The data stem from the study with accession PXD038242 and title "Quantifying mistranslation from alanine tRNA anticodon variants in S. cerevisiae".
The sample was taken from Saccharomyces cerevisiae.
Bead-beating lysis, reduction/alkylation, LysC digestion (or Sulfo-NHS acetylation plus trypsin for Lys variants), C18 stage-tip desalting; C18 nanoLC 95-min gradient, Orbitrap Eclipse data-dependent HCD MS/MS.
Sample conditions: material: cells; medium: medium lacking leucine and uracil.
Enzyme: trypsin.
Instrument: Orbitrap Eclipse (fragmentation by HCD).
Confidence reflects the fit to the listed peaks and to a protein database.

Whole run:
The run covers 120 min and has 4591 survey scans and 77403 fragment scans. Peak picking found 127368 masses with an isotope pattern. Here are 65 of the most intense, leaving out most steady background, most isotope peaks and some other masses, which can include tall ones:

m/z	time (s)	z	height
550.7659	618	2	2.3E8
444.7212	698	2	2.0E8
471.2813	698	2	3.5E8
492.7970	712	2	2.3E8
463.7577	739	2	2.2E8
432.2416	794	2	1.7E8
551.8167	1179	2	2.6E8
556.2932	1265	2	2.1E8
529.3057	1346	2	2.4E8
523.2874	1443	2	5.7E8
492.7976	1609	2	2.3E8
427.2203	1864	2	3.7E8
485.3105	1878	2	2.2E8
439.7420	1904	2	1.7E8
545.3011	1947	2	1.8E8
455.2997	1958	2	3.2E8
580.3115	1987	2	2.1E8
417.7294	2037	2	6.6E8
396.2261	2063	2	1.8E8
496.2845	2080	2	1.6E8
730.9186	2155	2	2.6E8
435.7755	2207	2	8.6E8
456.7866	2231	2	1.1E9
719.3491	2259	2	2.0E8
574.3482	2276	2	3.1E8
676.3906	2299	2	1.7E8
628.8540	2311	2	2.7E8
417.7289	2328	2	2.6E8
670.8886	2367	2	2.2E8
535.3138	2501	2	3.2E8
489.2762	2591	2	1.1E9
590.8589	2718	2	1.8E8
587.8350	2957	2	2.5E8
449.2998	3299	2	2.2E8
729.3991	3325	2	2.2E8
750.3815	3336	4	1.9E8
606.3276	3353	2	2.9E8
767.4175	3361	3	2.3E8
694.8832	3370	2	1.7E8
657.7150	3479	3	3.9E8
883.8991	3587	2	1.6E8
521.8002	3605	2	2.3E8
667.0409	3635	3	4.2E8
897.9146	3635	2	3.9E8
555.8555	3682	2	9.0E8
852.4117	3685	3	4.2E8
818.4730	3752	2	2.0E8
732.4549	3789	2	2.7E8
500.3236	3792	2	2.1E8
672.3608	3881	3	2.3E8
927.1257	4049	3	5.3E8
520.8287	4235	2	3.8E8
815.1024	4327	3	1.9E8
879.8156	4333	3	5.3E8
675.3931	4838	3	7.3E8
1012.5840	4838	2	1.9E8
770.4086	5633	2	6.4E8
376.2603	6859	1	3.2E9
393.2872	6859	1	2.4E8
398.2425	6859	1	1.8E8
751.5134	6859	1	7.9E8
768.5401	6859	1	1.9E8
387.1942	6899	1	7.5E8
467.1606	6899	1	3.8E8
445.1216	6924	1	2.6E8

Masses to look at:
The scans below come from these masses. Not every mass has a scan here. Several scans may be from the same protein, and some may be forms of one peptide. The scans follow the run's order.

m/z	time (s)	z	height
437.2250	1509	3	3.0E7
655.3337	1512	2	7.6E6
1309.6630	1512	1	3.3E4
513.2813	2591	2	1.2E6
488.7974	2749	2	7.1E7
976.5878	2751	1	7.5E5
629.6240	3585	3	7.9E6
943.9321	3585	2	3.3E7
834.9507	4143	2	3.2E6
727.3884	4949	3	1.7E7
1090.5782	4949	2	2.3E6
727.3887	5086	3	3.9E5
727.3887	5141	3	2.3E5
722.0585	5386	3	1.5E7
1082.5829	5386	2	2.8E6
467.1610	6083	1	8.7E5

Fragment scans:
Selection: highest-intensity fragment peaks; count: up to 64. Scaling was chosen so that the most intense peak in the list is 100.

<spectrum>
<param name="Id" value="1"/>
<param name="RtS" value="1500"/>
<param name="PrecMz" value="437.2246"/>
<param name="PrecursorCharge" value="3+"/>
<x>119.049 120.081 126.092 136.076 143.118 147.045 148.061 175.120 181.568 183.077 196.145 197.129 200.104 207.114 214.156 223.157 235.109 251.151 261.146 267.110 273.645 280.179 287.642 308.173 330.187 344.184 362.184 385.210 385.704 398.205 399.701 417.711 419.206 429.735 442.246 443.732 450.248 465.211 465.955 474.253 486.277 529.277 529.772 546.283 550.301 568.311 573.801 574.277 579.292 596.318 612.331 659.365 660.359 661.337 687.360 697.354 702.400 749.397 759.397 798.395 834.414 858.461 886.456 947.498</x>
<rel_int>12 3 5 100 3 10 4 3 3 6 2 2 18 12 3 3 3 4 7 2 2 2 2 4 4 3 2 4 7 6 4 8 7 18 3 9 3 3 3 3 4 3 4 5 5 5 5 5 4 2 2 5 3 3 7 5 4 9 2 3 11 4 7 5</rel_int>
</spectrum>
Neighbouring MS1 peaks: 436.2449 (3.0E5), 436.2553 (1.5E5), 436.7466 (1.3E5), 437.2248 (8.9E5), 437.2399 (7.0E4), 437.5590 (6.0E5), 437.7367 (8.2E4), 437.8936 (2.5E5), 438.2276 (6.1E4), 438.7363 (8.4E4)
Labelled peaks:
* 136.076 = Imm-Y
* 200.104 = int(AQ)
* 207.114 = a2
* 834.414 = y6
* 417.711 = y6++
* 261.146 = y2
* 398.205 = y3
* 697.354 = y5
* 568.311 = y4
* 947.498 = y7
* 574.277 = int(HEK[+42.0106]H)
* 573.801 = y9++
* 550.301 = y4-H2O
* 126.092 = Imm-K(ac)-NH3
* 148.061 = y1
* 251.151 = int(IH)
* 529.772 = y8-NH3++
* 308.173 = int(K[+42.0106]H)
* 474.253 = y7++
* 223.157 = int(IH-CO)
* 450.248 = int(AQIH)
* 529.277 = y8-H2O++
* 235.109 = b2
* 143.118 = Imm-K(ac)
* 280.179 = int(K[+42.0106]H-CO)
* 267.110 = int(HE)
Top candidate: YAQIHEK[+42.0106]HIE [confident, 99%]
Source protein: Asparagine synthetase [glutamine-hydrolyzing] 1 (ASN1, P49089)

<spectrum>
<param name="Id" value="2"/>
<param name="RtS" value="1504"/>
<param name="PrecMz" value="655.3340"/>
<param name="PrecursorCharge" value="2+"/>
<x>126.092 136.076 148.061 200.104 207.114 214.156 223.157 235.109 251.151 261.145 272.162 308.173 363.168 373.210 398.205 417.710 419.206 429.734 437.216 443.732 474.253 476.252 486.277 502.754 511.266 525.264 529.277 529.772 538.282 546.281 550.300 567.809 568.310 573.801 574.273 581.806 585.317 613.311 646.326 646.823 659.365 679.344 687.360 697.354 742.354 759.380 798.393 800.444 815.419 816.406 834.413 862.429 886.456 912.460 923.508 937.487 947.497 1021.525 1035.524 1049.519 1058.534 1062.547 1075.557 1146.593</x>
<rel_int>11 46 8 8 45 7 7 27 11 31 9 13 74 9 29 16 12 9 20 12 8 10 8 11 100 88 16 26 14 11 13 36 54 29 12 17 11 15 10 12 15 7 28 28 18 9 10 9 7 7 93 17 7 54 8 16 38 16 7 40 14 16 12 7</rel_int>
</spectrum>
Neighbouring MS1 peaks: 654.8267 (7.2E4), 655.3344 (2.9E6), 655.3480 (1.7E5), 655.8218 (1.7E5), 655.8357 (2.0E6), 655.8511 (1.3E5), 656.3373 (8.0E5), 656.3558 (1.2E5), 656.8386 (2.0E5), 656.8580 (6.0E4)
The same neutral mass as scan 1, at another charge and at about the same time. The peaks in common include scan 1's y3, y4, y5, y6, y6++, y7, y7++ and y9++.
Labelled peaks:
* 834.413 = y6
* 525.264 = b8++
* 363.168 = b3
* 912.460 = b7
* 568.310 = y4
* 136.076 = Imm-Y
* 207.114 = a2
* 1049.519 = b8
* 947.497 = y7
* 261.145 = y2
* 573.801 = y9++
* 398.205 = y3
* 697.354 = y5
* 235.109 = b2
* 529.772 = y8-NH3++
* 437.216 = int(HEK[+42.0106])
* 742.354 = b6
* 581.806 = b9++
* 1021.525 = a8
* 529.277 = y8-H2O++
* 417.710 = y6++
* 613.311 = b5
* 1058.534 = y8-NH3
* 538.282 = y8++
* 550.300 = y4-H2O
* 308.173 = int(K[+42.0106]H)
* 1075.557 = y8
* 646.823 = p-NH3++
* 419.206 = int(HEK[+42.0106]-H2O)
* 574.273 = int(HEK[+42.0106]H)
* 251.151 = int(IH)
* 126.092 = Imm-K(ac)-NH3
* 585.317 = a5
* 646.326 = p-H2O++
* 476.252 = b4
* 474.253 = y7++
* 200.104 = int(AQ)
* 148.061 = y1
* 816.406 = y6-H2O
* 1146.593 = y9
* 679.344 = y5-H2O
* 223.157 = int(IH-CO)
Top candidate: YAQIHEK[+42.0106]HIE [confident, 99%]
Source protein: Asparagine synthetase [glutamine-hydrolyzing] 1 (ASN1, P49089)

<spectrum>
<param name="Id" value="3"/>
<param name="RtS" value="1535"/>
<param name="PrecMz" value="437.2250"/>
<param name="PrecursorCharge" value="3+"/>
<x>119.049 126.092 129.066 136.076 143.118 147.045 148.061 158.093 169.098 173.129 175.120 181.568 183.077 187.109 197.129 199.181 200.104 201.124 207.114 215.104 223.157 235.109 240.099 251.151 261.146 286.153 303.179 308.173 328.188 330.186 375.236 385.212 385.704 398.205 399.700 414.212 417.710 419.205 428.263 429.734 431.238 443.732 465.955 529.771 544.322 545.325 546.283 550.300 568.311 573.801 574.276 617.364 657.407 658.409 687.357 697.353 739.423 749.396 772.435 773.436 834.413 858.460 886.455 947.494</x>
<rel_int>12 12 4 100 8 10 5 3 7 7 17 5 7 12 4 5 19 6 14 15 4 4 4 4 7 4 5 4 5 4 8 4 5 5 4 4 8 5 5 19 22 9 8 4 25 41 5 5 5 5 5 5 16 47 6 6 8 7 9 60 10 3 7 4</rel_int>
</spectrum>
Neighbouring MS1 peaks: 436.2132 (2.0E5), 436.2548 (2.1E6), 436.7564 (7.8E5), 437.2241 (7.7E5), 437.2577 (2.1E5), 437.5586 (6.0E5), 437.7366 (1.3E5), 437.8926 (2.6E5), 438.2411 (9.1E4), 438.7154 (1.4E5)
Same neutral mass as scan 2, at another charge. Recurring here: scan 2's y2, y3, y4, y5, y6, y6++, y7 and y9++.
Labelled peaks:
* 136.076 = Imm-Y
* 207.114 = a2
* 126.092 = Imm-K(ac)-NH3
* 834.413 = y6
* 417.710 = y6++
* 143.118 = Imm-K(ac)
* 261.146 = y2
* 697.353 = y5
* 573.801 = y9++
* 398.205 = y3
* 574.276 = int(HEK[+42.0106]H)
* 148.061 = y1
* 550.300 = y4-H2O
* 568.311 = y4
* 947.494 = y7
* 235.109 = b2
* 529.771 = y8-NH3++
Top candidate: YAQIHEK[+42.0106]HIE [confident, 99%]
Source protein: Asparagine synthetase [glutamine-hydrolyzing] 1 (ASN1, P49089)

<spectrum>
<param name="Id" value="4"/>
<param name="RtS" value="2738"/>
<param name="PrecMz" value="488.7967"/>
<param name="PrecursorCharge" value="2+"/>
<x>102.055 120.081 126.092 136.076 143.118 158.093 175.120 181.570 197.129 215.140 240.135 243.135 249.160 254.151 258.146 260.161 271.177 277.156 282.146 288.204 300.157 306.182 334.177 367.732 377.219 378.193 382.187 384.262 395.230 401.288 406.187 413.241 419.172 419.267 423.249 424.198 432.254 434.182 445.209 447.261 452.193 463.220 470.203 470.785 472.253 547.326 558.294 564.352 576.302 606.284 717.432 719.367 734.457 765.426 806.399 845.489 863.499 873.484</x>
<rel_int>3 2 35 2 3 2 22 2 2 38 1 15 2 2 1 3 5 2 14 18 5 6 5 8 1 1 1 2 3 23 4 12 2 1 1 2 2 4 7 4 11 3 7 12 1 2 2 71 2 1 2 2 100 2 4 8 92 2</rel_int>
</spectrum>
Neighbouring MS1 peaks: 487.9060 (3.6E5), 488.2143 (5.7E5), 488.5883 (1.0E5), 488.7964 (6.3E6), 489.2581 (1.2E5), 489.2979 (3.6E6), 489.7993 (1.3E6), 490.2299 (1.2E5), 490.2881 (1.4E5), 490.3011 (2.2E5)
Labelled peaks:
* 734.457 = y5
* 863.499 = y6
* 564.352 = y4
* 215.140 = a2
* 126.092 = Imm-K(ac)-NH3
* 401.288 = y3
* 175.120 = y1
* 288.204 = y2
* 243.135 = b2
* 282.146 = int(EK[+42.0106]-H2O)
* 413.241 = b3
* 367.732 = y5++
* 845.489 = y6-H2O
* 445.209 = int(EK[+42.0106]Y-H2O)
* 306.182 = int(K[+42.0106]Y-CO)
* 300.157 = int(EK[+42.0106])
* 271.177 = y2-NH3
* 334.177 = int(K[+42.0106]Y)
* 447.261 = int(K[+42.0106]YI)
* 463.220 = int(EK[+42.0106]Y)
* 143.118 = Imm-K(ac)
* 395.230 = b3-H2O
* 102.055 = Imm-E
* 576.302 = b4
* 384.262 = y3-NH3
* 547.326 = y4-NH3
* 717.432 = y5-NH3
* 249.160 = int(YI-CO)
* 558.294 = b4-H2O
* 136.076 = Imm-Y
* 277.156 = int(YI)
* 432.254 = y6++
* 158.093 = y1-NH3
* 423.249 = y6-H2O++
Top candidate: IEK[+42.0106]YILR [confident, 99%]
Source protein: Asparagine synthetase [glutamine-hydrolyzing] 1 (ASN1, P49089) (or a close relative)

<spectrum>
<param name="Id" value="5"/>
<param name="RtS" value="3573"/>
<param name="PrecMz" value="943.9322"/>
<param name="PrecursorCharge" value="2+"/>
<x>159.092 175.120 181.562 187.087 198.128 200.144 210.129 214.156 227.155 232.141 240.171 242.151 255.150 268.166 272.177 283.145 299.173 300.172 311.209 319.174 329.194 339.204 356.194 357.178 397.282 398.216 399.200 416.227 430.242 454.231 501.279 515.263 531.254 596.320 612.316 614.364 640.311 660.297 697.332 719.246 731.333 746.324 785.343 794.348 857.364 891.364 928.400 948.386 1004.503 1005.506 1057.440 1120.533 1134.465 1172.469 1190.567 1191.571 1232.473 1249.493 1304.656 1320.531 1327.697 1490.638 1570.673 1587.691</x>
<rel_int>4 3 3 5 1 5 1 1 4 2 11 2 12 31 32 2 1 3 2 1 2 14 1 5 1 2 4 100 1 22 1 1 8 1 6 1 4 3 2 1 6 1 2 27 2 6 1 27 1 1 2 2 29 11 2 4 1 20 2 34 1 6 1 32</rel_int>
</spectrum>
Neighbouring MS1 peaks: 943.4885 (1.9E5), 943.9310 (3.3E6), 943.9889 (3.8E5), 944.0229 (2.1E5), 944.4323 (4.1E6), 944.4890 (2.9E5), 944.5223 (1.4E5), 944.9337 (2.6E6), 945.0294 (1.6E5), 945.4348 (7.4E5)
Labelled peaks:
* 416.227 = y4
* 1320.531 = y12
* 272.177 = a2
* 1587.691 = y14
* 268.166 = int(PK[+42.0106])
* 1134.465 = y10
* 794.348 = y14++
* 948.386 = y9
* 454.231 = int(PK[+42.0106]AD)
* 1249.493 = y11
* 339.204 = int(PK[+42.0106]A)
* 240.171 = int(PK[+42.0106]-CO)
* 531.254 = y5
* 891.364 = y8
* 731.333 = y7
* 1490.638 = y13
* 357.178 = int(K[+42.0106]AD)
* 159.092 = Imm-W
* 399.200 = y4-NH3
* 640.311 = int(PK[+42.0106]ADW)
* 660.297 = y6
* 300.172 = b2
* 175.120 = y1
* 785.343 = y14-H2O++
* 697.332 = int(PK[+42.0106]ADWG)
* 232.141 = y2
* 242.151 = int(K[+42.0106]A)
* 398.216 = y4-H2O
* 214.156 = int(K[+42.0106]A-CO)
* 319.174 = y3
* 1570.673 = y14-NH3
* 1232.473 = y11-NH3
Top candidate: WIPK[+42.0106]ADWGC[+57.0215]AEDPSGR [confident, 99%]
Source protein: Asparagine synthetase [glutamine-hydrolyzing] 1 (ASN1, P49089) (or a close relative)

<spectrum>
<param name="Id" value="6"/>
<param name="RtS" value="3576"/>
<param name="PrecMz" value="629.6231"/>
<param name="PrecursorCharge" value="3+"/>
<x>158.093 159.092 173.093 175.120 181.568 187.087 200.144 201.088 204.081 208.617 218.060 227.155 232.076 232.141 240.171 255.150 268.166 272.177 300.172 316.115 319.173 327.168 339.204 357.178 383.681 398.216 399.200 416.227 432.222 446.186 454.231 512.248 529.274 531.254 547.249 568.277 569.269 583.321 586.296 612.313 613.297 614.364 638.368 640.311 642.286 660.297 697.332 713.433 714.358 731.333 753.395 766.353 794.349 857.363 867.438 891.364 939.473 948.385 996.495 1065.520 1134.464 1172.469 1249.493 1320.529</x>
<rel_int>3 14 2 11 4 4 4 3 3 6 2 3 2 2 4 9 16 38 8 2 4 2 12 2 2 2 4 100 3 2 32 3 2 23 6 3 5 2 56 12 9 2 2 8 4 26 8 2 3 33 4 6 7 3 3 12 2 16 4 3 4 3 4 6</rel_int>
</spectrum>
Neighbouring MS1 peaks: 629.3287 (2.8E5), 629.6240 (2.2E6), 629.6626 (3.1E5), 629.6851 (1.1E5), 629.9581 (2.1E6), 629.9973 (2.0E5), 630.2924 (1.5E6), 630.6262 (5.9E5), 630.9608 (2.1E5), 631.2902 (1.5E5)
Same neutral mass as scan 5, at another charge and at about the same time. Recurring here: that scan's y6, y7, y8, y9, y10, y11, y12 and y14++.
Labelled peaks:
* 416.227 = y4
* 272.177 = a2
* 731.333 = y7
* 454.231 = int(PK[+42.0106]AD)
* 660.297 = y6
* 531.254 = y5
* 948.385 = y9
* 268.166 = int(PK[+42.0106])
* 159.092 = Imm-W
* 339.204 = int(PK[+42.0106]A)
* 891.364 = y8
* 175.120 = y1
* 697.332 = int(PK[+42.0106]ADWG)
* 300.172 = b2
* 640.311 = int(PK[+42.0106]ADW)
* 794.349 = y14++
* 208.617 = y4++
* 1320.529 = y12
* 996.495 = b8
* 319.173 = y3
* 1134.464 = y10
* 753.395 = b6
* 1249.493 = y11
* 240.171 = int(PK[+42.0106]-CO)
* 399.200 = y4-NH3
* 642.286 = y6-H2O
* 201.088 = int(AE)
* 158.093 = y1-NH3
* 204.081 = int(C[+57.0215]A-CO)
* 446.186 = y8++
* 357.178 = int(K[+42.0106]AD)
* 939.473 = b7
* 638.368 = b5
* 232.076 = int(C[+57.0215]A)
* 232.141 = y2
* 218.060 = int(GC[+57.0215])
* 398.216 = y4-H2O
* 173.093 = int(AE-CO)
* 316.115 = int(AED)
Top candidate: WIPK[+42.0106]ADWGC[+57.0215]AEDPSGR [confident, 99%]
Source protein: Asparagine synthetase [glutamine-hydrolyzing] 1 (ASN1, P49089) (or a close relative)

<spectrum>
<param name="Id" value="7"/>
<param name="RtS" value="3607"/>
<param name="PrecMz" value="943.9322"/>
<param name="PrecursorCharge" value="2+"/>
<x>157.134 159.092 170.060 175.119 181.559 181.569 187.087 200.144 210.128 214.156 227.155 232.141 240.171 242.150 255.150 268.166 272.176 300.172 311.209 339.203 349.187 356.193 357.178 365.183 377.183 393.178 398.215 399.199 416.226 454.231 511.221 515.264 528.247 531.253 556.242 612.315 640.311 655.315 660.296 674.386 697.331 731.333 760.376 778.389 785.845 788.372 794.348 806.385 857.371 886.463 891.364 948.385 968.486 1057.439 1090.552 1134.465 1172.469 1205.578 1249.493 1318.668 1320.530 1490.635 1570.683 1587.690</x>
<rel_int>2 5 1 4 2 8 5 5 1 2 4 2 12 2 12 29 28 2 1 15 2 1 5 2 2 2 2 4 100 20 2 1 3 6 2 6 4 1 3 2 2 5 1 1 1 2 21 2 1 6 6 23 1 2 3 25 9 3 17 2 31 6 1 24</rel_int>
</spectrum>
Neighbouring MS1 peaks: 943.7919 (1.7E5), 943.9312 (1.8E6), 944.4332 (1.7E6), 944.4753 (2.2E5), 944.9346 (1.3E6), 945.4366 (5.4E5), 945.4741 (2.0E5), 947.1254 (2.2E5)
The same precursor as scan 5. Shared peaks include scan 5's y8, y9, y10, y11, y12, y13, y14 and y14++.
Labelled peaks:
* 416.226 = y4
* 1320.530 = y12
* 268.166 = int(PK[+42.0106])
* 272.176 = a2
* 1134.465 = y10
* 1587.690 = y14
* 948.385 = y9
* 794.348 = y14++
* 454.231 = int(PK[+42.0106]AD)
* 1249.493 = y11
* 339.203 = int(PK[+42.0106]A)
* 240.171 = int(PK[+42.0106]-CO)
* 1490.635 = y13
* 531.253 = y5
* 891.364 = y8
* 731.333 = y7
* 159.092 = Imm-W
* 357.178 = int(K[+42.0106]AD)
* 399.199 = y4-NH3
* 175.119 = y1
* 640.311 = int(PK[+42.0106]ADW)
* 660.296 = y6
* 242.150 = int(K[+42.0106]A)
* 300.172 = b2
* 697.331 = int(PK[+42.0106]ADWG)
* 398.215 = y4-H2O
* 214.156 = int(K[+42.0106]A-CO)
* 232.141 = y2
Top candidate: WIPK[+42.0106]ADWGC[+57.0215]AEDPSGR [confident, 99%]
Source protein: Asparagine synthetase [glutamine-hydrolyzing] 1 (ASN1, P49089) (or a close relative)

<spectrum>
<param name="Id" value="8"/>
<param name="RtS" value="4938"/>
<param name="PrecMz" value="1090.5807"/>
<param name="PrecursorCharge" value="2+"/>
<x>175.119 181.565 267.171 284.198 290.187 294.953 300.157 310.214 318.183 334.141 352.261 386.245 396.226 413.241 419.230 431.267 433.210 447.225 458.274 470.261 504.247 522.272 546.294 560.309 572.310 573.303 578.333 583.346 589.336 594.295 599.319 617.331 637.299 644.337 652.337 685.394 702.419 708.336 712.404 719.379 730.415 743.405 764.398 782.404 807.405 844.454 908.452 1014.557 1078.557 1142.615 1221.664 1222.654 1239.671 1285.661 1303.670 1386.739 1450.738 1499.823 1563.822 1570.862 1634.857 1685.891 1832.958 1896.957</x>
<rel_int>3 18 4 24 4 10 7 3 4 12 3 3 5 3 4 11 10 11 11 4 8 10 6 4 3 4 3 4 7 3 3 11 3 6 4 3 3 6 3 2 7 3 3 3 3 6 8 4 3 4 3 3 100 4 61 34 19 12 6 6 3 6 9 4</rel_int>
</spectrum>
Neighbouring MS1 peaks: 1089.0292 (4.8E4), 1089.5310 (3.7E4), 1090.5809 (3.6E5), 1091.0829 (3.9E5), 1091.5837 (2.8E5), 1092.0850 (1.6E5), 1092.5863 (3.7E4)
Labelled peaks:
* 1239.671 = y11-CH4SO
* 1303.670 = y11
* 1386.739 = y12-CH4SO
* 284.198 = b2
* 1450.738 = y12
* 334.141 = int(FDA)
* 1499.823 = y13-CH4SO
* 617.331 = b5
* 458.274 = y4-CH4SO
* 447.225 = int(FDAL)
* 431.267 = b3
* 433.210 = int(K[+42.0106]FD)
* 522.272 = y4
* 1832.958 = y16-CH4SO
* 908.452 = y8
* 504.247 = int(K[+42.0106]FDA)
* 300.157 = int(DAL)
* 730.415 = b6
* 589.336 = a5
* 708.336 = y6
* 844.454 = y8-CH4SO
* 644.337 = y6-CH4SO
* 1570.862 = y14-CH4SO
* 1563.822 = y13
* 546.294 = b4
* 1685.891 = y15-CH4SO
* 396.226 = int(PQK[+42.0106])
* 1014.557 = y9-CH4SO
* 652.337 = y11++
* 267.171 = b2-NH3
* 1142.615 = y10-CH4SO
* 1896.957 = y16
* 1285.661 = y11-H2O
* 573.303 = y5-CH4SO
* 175.119 = y1
* 743.405 = y7-CH4SO
* 807.405 = y7
* 1634.857 = y14
* 1078.557 = y9
* 702.419 = a6
* 599.319 = b5-H2O
* 712.404 = b6-H2O
* 637.299 = y5
Top candidate: LK[+42.0106]FDALFPQK[+42.0106]TVADTVM[+15.9949]R [probable, 90%]
Source protein: Asparagine synthetase [glutamine-hydrolyzing] 1 (ASN1, P49089)

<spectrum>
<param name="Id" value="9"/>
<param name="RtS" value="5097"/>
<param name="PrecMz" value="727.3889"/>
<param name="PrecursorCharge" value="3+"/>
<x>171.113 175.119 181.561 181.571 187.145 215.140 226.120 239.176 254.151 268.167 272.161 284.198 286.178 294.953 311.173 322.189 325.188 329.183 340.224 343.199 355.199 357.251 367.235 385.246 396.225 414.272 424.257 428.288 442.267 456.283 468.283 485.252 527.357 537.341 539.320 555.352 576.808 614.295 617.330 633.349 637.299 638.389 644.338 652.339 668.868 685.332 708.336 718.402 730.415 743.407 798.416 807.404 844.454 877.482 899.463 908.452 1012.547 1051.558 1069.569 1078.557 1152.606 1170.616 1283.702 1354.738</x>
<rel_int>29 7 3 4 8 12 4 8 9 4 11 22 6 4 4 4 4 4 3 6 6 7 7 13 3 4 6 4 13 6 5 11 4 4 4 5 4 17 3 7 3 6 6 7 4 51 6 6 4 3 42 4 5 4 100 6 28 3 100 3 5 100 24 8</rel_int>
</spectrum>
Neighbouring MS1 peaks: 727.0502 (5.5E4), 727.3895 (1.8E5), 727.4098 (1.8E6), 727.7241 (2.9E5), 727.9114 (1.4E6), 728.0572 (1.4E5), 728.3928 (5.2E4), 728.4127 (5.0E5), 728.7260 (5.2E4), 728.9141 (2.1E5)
Labelled peaks:
* 284.198 = b2
* 175.119 = y1
* 652.339 = y11++
* 908.452 = y8
* 644.338 = y6-CH4SO
* 708.336 = y6
* 844.454 = y8-CH4SO
* 807.404 = y7
* 730.415 = b6
* 877.482 = b7
* 1078.557 = y9
* 743.407 = y7-CH4SO
* 637.299 = y5
* 617.330 = b5
Top candidate: LK[+42.0106]FDALFPQK[+42.0106]TVADTVM[+15.9949]R [unlikely, 35%]; else none of these [likely, 65%]
Source protein: Asparagine synthetase [glutamine-hydrolyzing] 1 (ASN1, P49089), if the peptide is right

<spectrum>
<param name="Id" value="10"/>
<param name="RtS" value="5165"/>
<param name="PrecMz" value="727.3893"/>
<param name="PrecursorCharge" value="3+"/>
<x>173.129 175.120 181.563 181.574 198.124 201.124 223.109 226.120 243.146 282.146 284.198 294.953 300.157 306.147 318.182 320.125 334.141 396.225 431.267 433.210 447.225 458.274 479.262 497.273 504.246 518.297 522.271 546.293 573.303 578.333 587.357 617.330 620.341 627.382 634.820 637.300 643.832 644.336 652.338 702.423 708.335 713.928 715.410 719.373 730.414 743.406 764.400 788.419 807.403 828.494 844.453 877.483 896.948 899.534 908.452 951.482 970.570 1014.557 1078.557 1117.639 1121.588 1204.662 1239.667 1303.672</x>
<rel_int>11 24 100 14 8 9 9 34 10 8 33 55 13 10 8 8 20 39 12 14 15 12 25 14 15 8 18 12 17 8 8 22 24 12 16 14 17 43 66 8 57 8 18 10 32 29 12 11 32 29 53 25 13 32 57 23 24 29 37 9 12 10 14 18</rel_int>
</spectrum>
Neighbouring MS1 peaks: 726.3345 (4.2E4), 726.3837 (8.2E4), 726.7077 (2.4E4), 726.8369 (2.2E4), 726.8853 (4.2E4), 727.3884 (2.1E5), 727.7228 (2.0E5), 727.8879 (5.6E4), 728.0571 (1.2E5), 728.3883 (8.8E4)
Same neutral mass as scan 8, at another charge, but 4 min later. Recurring here: scan 8's y4, y5, y6, y7, y8, y9, y11 and y11++.
Labelled peaks:
* 652.338 = y11++
* 708.335 = y6
* 908.452 = y8
* 844.453 = y8-CH4SO
* 644.336 = y6-CH4SO
* 396.225 = int(PQK[+42.0106])
* 1078.557 = y9
* 284.198 = b2
* 730.414 = b6
* 807.403 = y7
* 1014.557 = y9-CH4SO
* 743.406 = y7-CH4SO
* 877.483 = b7
* 479.262 = b8-NH3++
* 175.120 = y1
* 620.341 = y11-CH4SO++
* 617.330 = b5
* 334.141 = int(FDA)
* 1303.672 = y11
* 522.271 = y4
* 573.303 = y5-CH4SO
* 447.225 = int(FDAL)
* 504.246 = int(K[+42.0106]FDA)
* 1239.667 = y11-CH4SO
* 433.210 = int(K[+42.0106]FD)
* 497.273 = int(PQK[+42.0106]T)
* 637.300 = y5
* 300.157 = int(DAL)
* 431.267 = b3
* 458.274 = y4-CH4SO
* 546.293 = b4
* 702.423 = a6
* 518.297 = a4
Top candidate: LK[+42.0106]FDALFPQK[+42.0106]TVADTVM[+15.9949]R [probable, 90%]
Source protein: Asparagine synthetase [glutamine-hydrolyzing] 1 (ASN1, P49089)

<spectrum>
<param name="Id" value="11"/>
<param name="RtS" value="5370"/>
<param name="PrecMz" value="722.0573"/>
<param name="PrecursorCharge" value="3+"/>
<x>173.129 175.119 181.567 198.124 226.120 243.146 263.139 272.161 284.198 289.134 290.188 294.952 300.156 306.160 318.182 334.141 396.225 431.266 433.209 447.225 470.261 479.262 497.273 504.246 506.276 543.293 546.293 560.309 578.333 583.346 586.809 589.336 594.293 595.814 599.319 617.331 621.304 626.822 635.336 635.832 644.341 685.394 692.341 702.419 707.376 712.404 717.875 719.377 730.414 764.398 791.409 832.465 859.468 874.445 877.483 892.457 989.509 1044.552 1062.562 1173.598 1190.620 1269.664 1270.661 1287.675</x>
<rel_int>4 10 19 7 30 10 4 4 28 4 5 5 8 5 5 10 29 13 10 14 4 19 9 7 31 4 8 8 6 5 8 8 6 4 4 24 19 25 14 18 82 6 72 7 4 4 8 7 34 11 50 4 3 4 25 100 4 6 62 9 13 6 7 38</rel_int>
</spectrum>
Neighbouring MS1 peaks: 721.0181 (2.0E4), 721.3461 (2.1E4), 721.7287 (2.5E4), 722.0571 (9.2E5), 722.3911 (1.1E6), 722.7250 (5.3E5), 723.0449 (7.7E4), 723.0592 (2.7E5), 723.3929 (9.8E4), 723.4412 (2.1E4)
Compared with scan 10, this peptide measures about 16.00 Da lighter. Shared peaks include that scan's b2, b3, b4, b5, b6, b7 and y1. Shifted by that mass: that scan's y4 to 506.276, y5 to 621.304, y6 to 692.341, y7 to 791.409, y8 to 892.457.
Labelled peaks:
* 892.457 = y8
* 644.341 = y11++
* 692.341 = y6
* 1062.562 = y9
* 791.409 = y7
* 1287.675 = y11
* 730.414 = b6
* 506.276 = y4
* 226.120 = int(PQ)
* 396.225 = int(PQK[+42.0106])
* 284.198 = b2
* 877.483 = b7
* 617.331 = b5
* 621.304 = y5
* 479.262 = b8-NH3++
* 635.832 = y11-NH3++
* 635.336 = y11-H2O++
* 447.225 = int(FDAL)
* 431.266 = b3
* 1190.620 = y10
* 334.141 = int(FDA)
* 433.209 = int(K[+42.0106]FD)
* 175.119 = y1
* 497.273 = int(PQK[+42.0106]T)
* 1173.598 = y10-NH3
* 300.156 = int(DAL)
* 589.336 = a5
* 717.875 = y12++
* 546.293 = b4
* 586.809 = y10-H2O++
* 702.419 = a6
* 1270.661 = y11-H2O M+1
* 198.124 = int(PQ-CO)
* 504.246 = int(K[+42.0106]FDA)
* 1044.552 = y9-H2O
* 1269.664 = y11-H2O
* 318.182 = int(K[+42.0106]F)
* 306.160 = y2
* 290.188 = int(K[+42.0106]F-CO)
* 712.404 = b6-H2O
* 599.319 = b5-H2O
* 874.445 = y8-H2O
* 543.293 = b9-NH3++
* 272.161 = int(K[+42.0106]T)
* 289.134 = y2-NH3
* 595.814 = y10++
* 859.468 = b7-H2O
Top candidate: LK[+42.0106]FDALFPQK[+42.0106]TVADTVMR [probable, 90%]
Source protein: Asparagine synthetase [glutamine-hydrolyzing] 1 (ASN1, P49089)

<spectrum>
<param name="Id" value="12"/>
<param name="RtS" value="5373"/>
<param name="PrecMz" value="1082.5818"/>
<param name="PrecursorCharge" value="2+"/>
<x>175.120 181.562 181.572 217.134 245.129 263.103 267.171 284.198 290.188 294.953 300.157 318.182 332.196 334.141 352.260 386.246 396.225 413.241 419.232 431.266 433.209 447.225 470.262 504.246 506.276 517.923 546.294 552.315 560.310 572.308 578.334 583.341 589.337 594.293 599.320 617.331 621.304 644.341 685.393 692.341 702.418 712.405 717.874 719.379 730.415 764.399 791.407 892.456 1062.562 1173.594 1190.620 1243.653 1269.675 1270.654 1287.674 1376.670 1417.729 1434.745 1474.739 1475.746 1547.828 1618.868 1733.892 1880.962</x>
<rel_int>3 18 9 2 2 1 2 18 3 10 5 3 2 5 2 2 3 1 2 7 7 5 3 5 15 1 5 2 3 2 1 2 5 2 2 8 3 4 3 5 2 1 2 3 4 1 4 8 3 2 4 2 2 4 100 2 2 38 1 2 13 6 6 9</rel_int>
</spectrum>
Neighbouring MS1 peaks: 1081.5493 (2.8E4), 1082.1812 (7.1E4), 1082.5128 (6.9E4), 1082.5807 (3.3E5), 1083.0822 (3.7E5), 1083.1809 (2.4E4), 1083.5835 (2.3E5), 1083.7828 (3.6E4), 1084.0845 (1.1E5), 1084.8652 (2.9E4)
The same neutral mass as scan 11, at another charge and at about the same time. The peaks in common include that scan's y6, y7, y8, y9, y10, y11, y11++ and y12++.
Labelled peaks:
* 1287.674 = y11
* 1434.745 = y12
* 284.198 = b2
* 506.276 = y4
* 1547.828 = y13
* 1880.962 = y16
* 892.456 = y8
* 617.331 = b5
* 431.266 = b3
* 433.209 = int(K[+42.0106]FD)
* 1618.868 = y14
* 1733.892 = y15
* 447.225 = int(FDAL)
* 692.341 = y6
* 589.337 = a5
* 334.141 = int(FDA)
* 546.294 = b4
* 504.246 = int(K[+42.0106]FDA)
* 300.157 = int(DAL)
* 730.415 = b6
* 1190.620 = y10
* 644.341 = y11++
* 1270.654 = y11-NH3
* 791.407 = y7
* 1062.562 = y9
* 290.188 = int(K[+42.0106]F-CO)
* 621.304 = y5
* 175.120 = y1
* 396.225 = int(PQK[+42.0106])
* 318.182 = int(K[+42.0106]F)
* 702.418 = a6
* 717.874 = y12++
* 267.171 = b2-NH3
* 599.320 = b5-H2O
* 217.134 = int(FP-CO)
* 1269.675 = y11-H2O
* 1417.729 = y12-NH3
* 245.129 = int(FP)
* 1173.594 = y10-NH3
* 332.196 = int(ALF)
* 263.103 = int(FD)
* 712.405 = b6-H2O
Top candidate: LK[+42.0106]FDALFPQK[+42.0106]TVADTVMR [probable, 90%]
Source protein: Asparagine synthetase [glutamine-hydrolyzing] 1 (ASN1, P49089)

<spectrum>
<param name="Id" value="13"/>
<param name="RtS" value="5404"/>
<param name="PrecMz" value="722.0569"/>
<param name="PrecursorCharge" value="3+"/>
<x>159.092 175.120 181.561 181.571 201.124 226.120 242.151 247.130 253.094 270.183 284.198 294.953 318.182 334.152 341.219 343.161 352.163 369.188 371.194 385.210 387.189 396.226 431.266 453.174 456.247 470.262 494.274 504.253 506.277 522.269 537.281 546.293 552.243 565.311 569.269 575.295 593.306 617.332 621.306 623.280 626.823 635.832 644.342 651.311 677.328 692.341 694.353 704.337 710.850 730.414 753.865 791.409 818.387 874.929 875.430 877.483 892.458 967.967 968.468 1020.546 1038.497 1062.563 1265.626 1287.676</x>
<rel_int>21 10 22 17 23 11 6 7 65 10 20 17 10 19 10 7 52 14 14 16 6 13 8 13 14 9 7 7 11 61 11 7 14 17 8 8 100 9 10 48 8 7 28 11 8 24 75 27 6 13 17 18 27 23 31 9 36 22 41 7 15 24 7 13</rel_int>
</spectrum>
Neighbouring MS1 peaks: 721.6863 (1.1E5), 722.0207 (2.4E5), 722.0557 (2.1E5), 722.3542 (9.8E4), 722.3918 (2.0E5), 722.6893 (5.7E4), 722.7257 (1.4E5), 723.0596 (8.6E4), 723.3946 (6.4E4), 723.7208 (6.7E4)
Same neutral mass as scan 12, in a different charge state. Recurring here: that scan's y4, y5, y6, y7, y8, y9, y11 and y11++.
Labelled peaks:
* 892.458 = y8
* 875.430 = y8-NH3
* 644.342 = y11++
* 692.341 = y6
* 1062.563 = y9
* 284.198 = b2
* 791.409 = y7
* 396.226 = int(PQK[+42.0106])
* 1287.676 = y11
* 730.414 = b6
* 506.277 = y4
* 175.120 = y1
* 621.306 = y5
* 617.332 = b5
* 877.483 = b7
* 431.266 = b3
* 546.293 = b4
* 635.832 = y11-NH3++
* 387.189 = int(TVAD)
Top candidate: LK[+42.0106]FDALFPQK[+42.0106]TVADTVMR [probable, 85%]; else none of these [unlikely, 15%]
Source protein: Asparagine synthetase [glutamine-hydrolyzing] 1 (ASN1, P49089)

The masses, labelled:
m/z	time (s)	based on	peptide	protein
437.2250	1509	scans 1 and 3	YAQIHEK[+42.0106]HIE	ASN1
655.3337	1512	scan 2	YAQIHEK[+42.0106]HIE	ASN1
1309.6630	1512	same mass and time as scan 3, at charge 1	YAQIHEK[+42.0106]HIE	ASN1
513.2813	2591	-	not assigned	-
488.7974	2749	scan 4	IEK[+42.0106]YILR	ASN1 (or a close relative)
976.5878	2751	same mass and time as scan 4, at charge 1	IEK[+42.0106]YILR	ASN1 (or a close relative)
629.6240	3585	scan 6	WIPK[+42.0106]ADWGC[+57.0215]AEDPSGR	ASN1 (or a close relative)
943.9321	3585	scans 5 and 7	WIPK[+42.0106]ADWGC[+57.0215]AEDPSGR	ASN1 (or a close relative)
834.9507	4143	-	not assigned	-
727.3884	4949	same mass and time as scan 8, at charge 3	LK[+42.0106]FDALFPQK[+42.0106]TVADTVM[+15.9949]R	ASN1
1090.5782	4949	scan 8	LK[+42.0106]FDALFPQK[+42.0106]TVADTVM[+15.9949]R	ASN1
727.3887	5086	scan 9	LK[+42.0106]FDALFPQK[+42.0106]TVADTVM[+15.9949]R (only a guess)	ASN1, if the peptide is right
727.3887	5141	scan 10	LK[+42.0106]FDALFPQK[+42.0106]TVADTVM[+15.9949]R	ASN1
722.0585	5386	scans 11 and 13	LK[+42.0106]FDALFPQK[+42.0106]TVADTVMR	ASN1
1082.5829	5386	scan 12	LK[+42.0106]FDALFPQK[+42.0106]TVADTVMR	ASN1
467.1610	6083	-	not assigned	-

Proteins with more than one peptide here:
- Scans 1, 2, 3, 4, 5, 6, 7, 8, 10, 11, 12 and 13: 4 peptides of Asparagine synthetase [glutamine-hydrolyzing] 1 (ASN1, P49089). These scans cover residues 449-455 and 529-572 of its 572 residues. 2 of the peptides could also come from a close relative. Scan 9 may belong here too.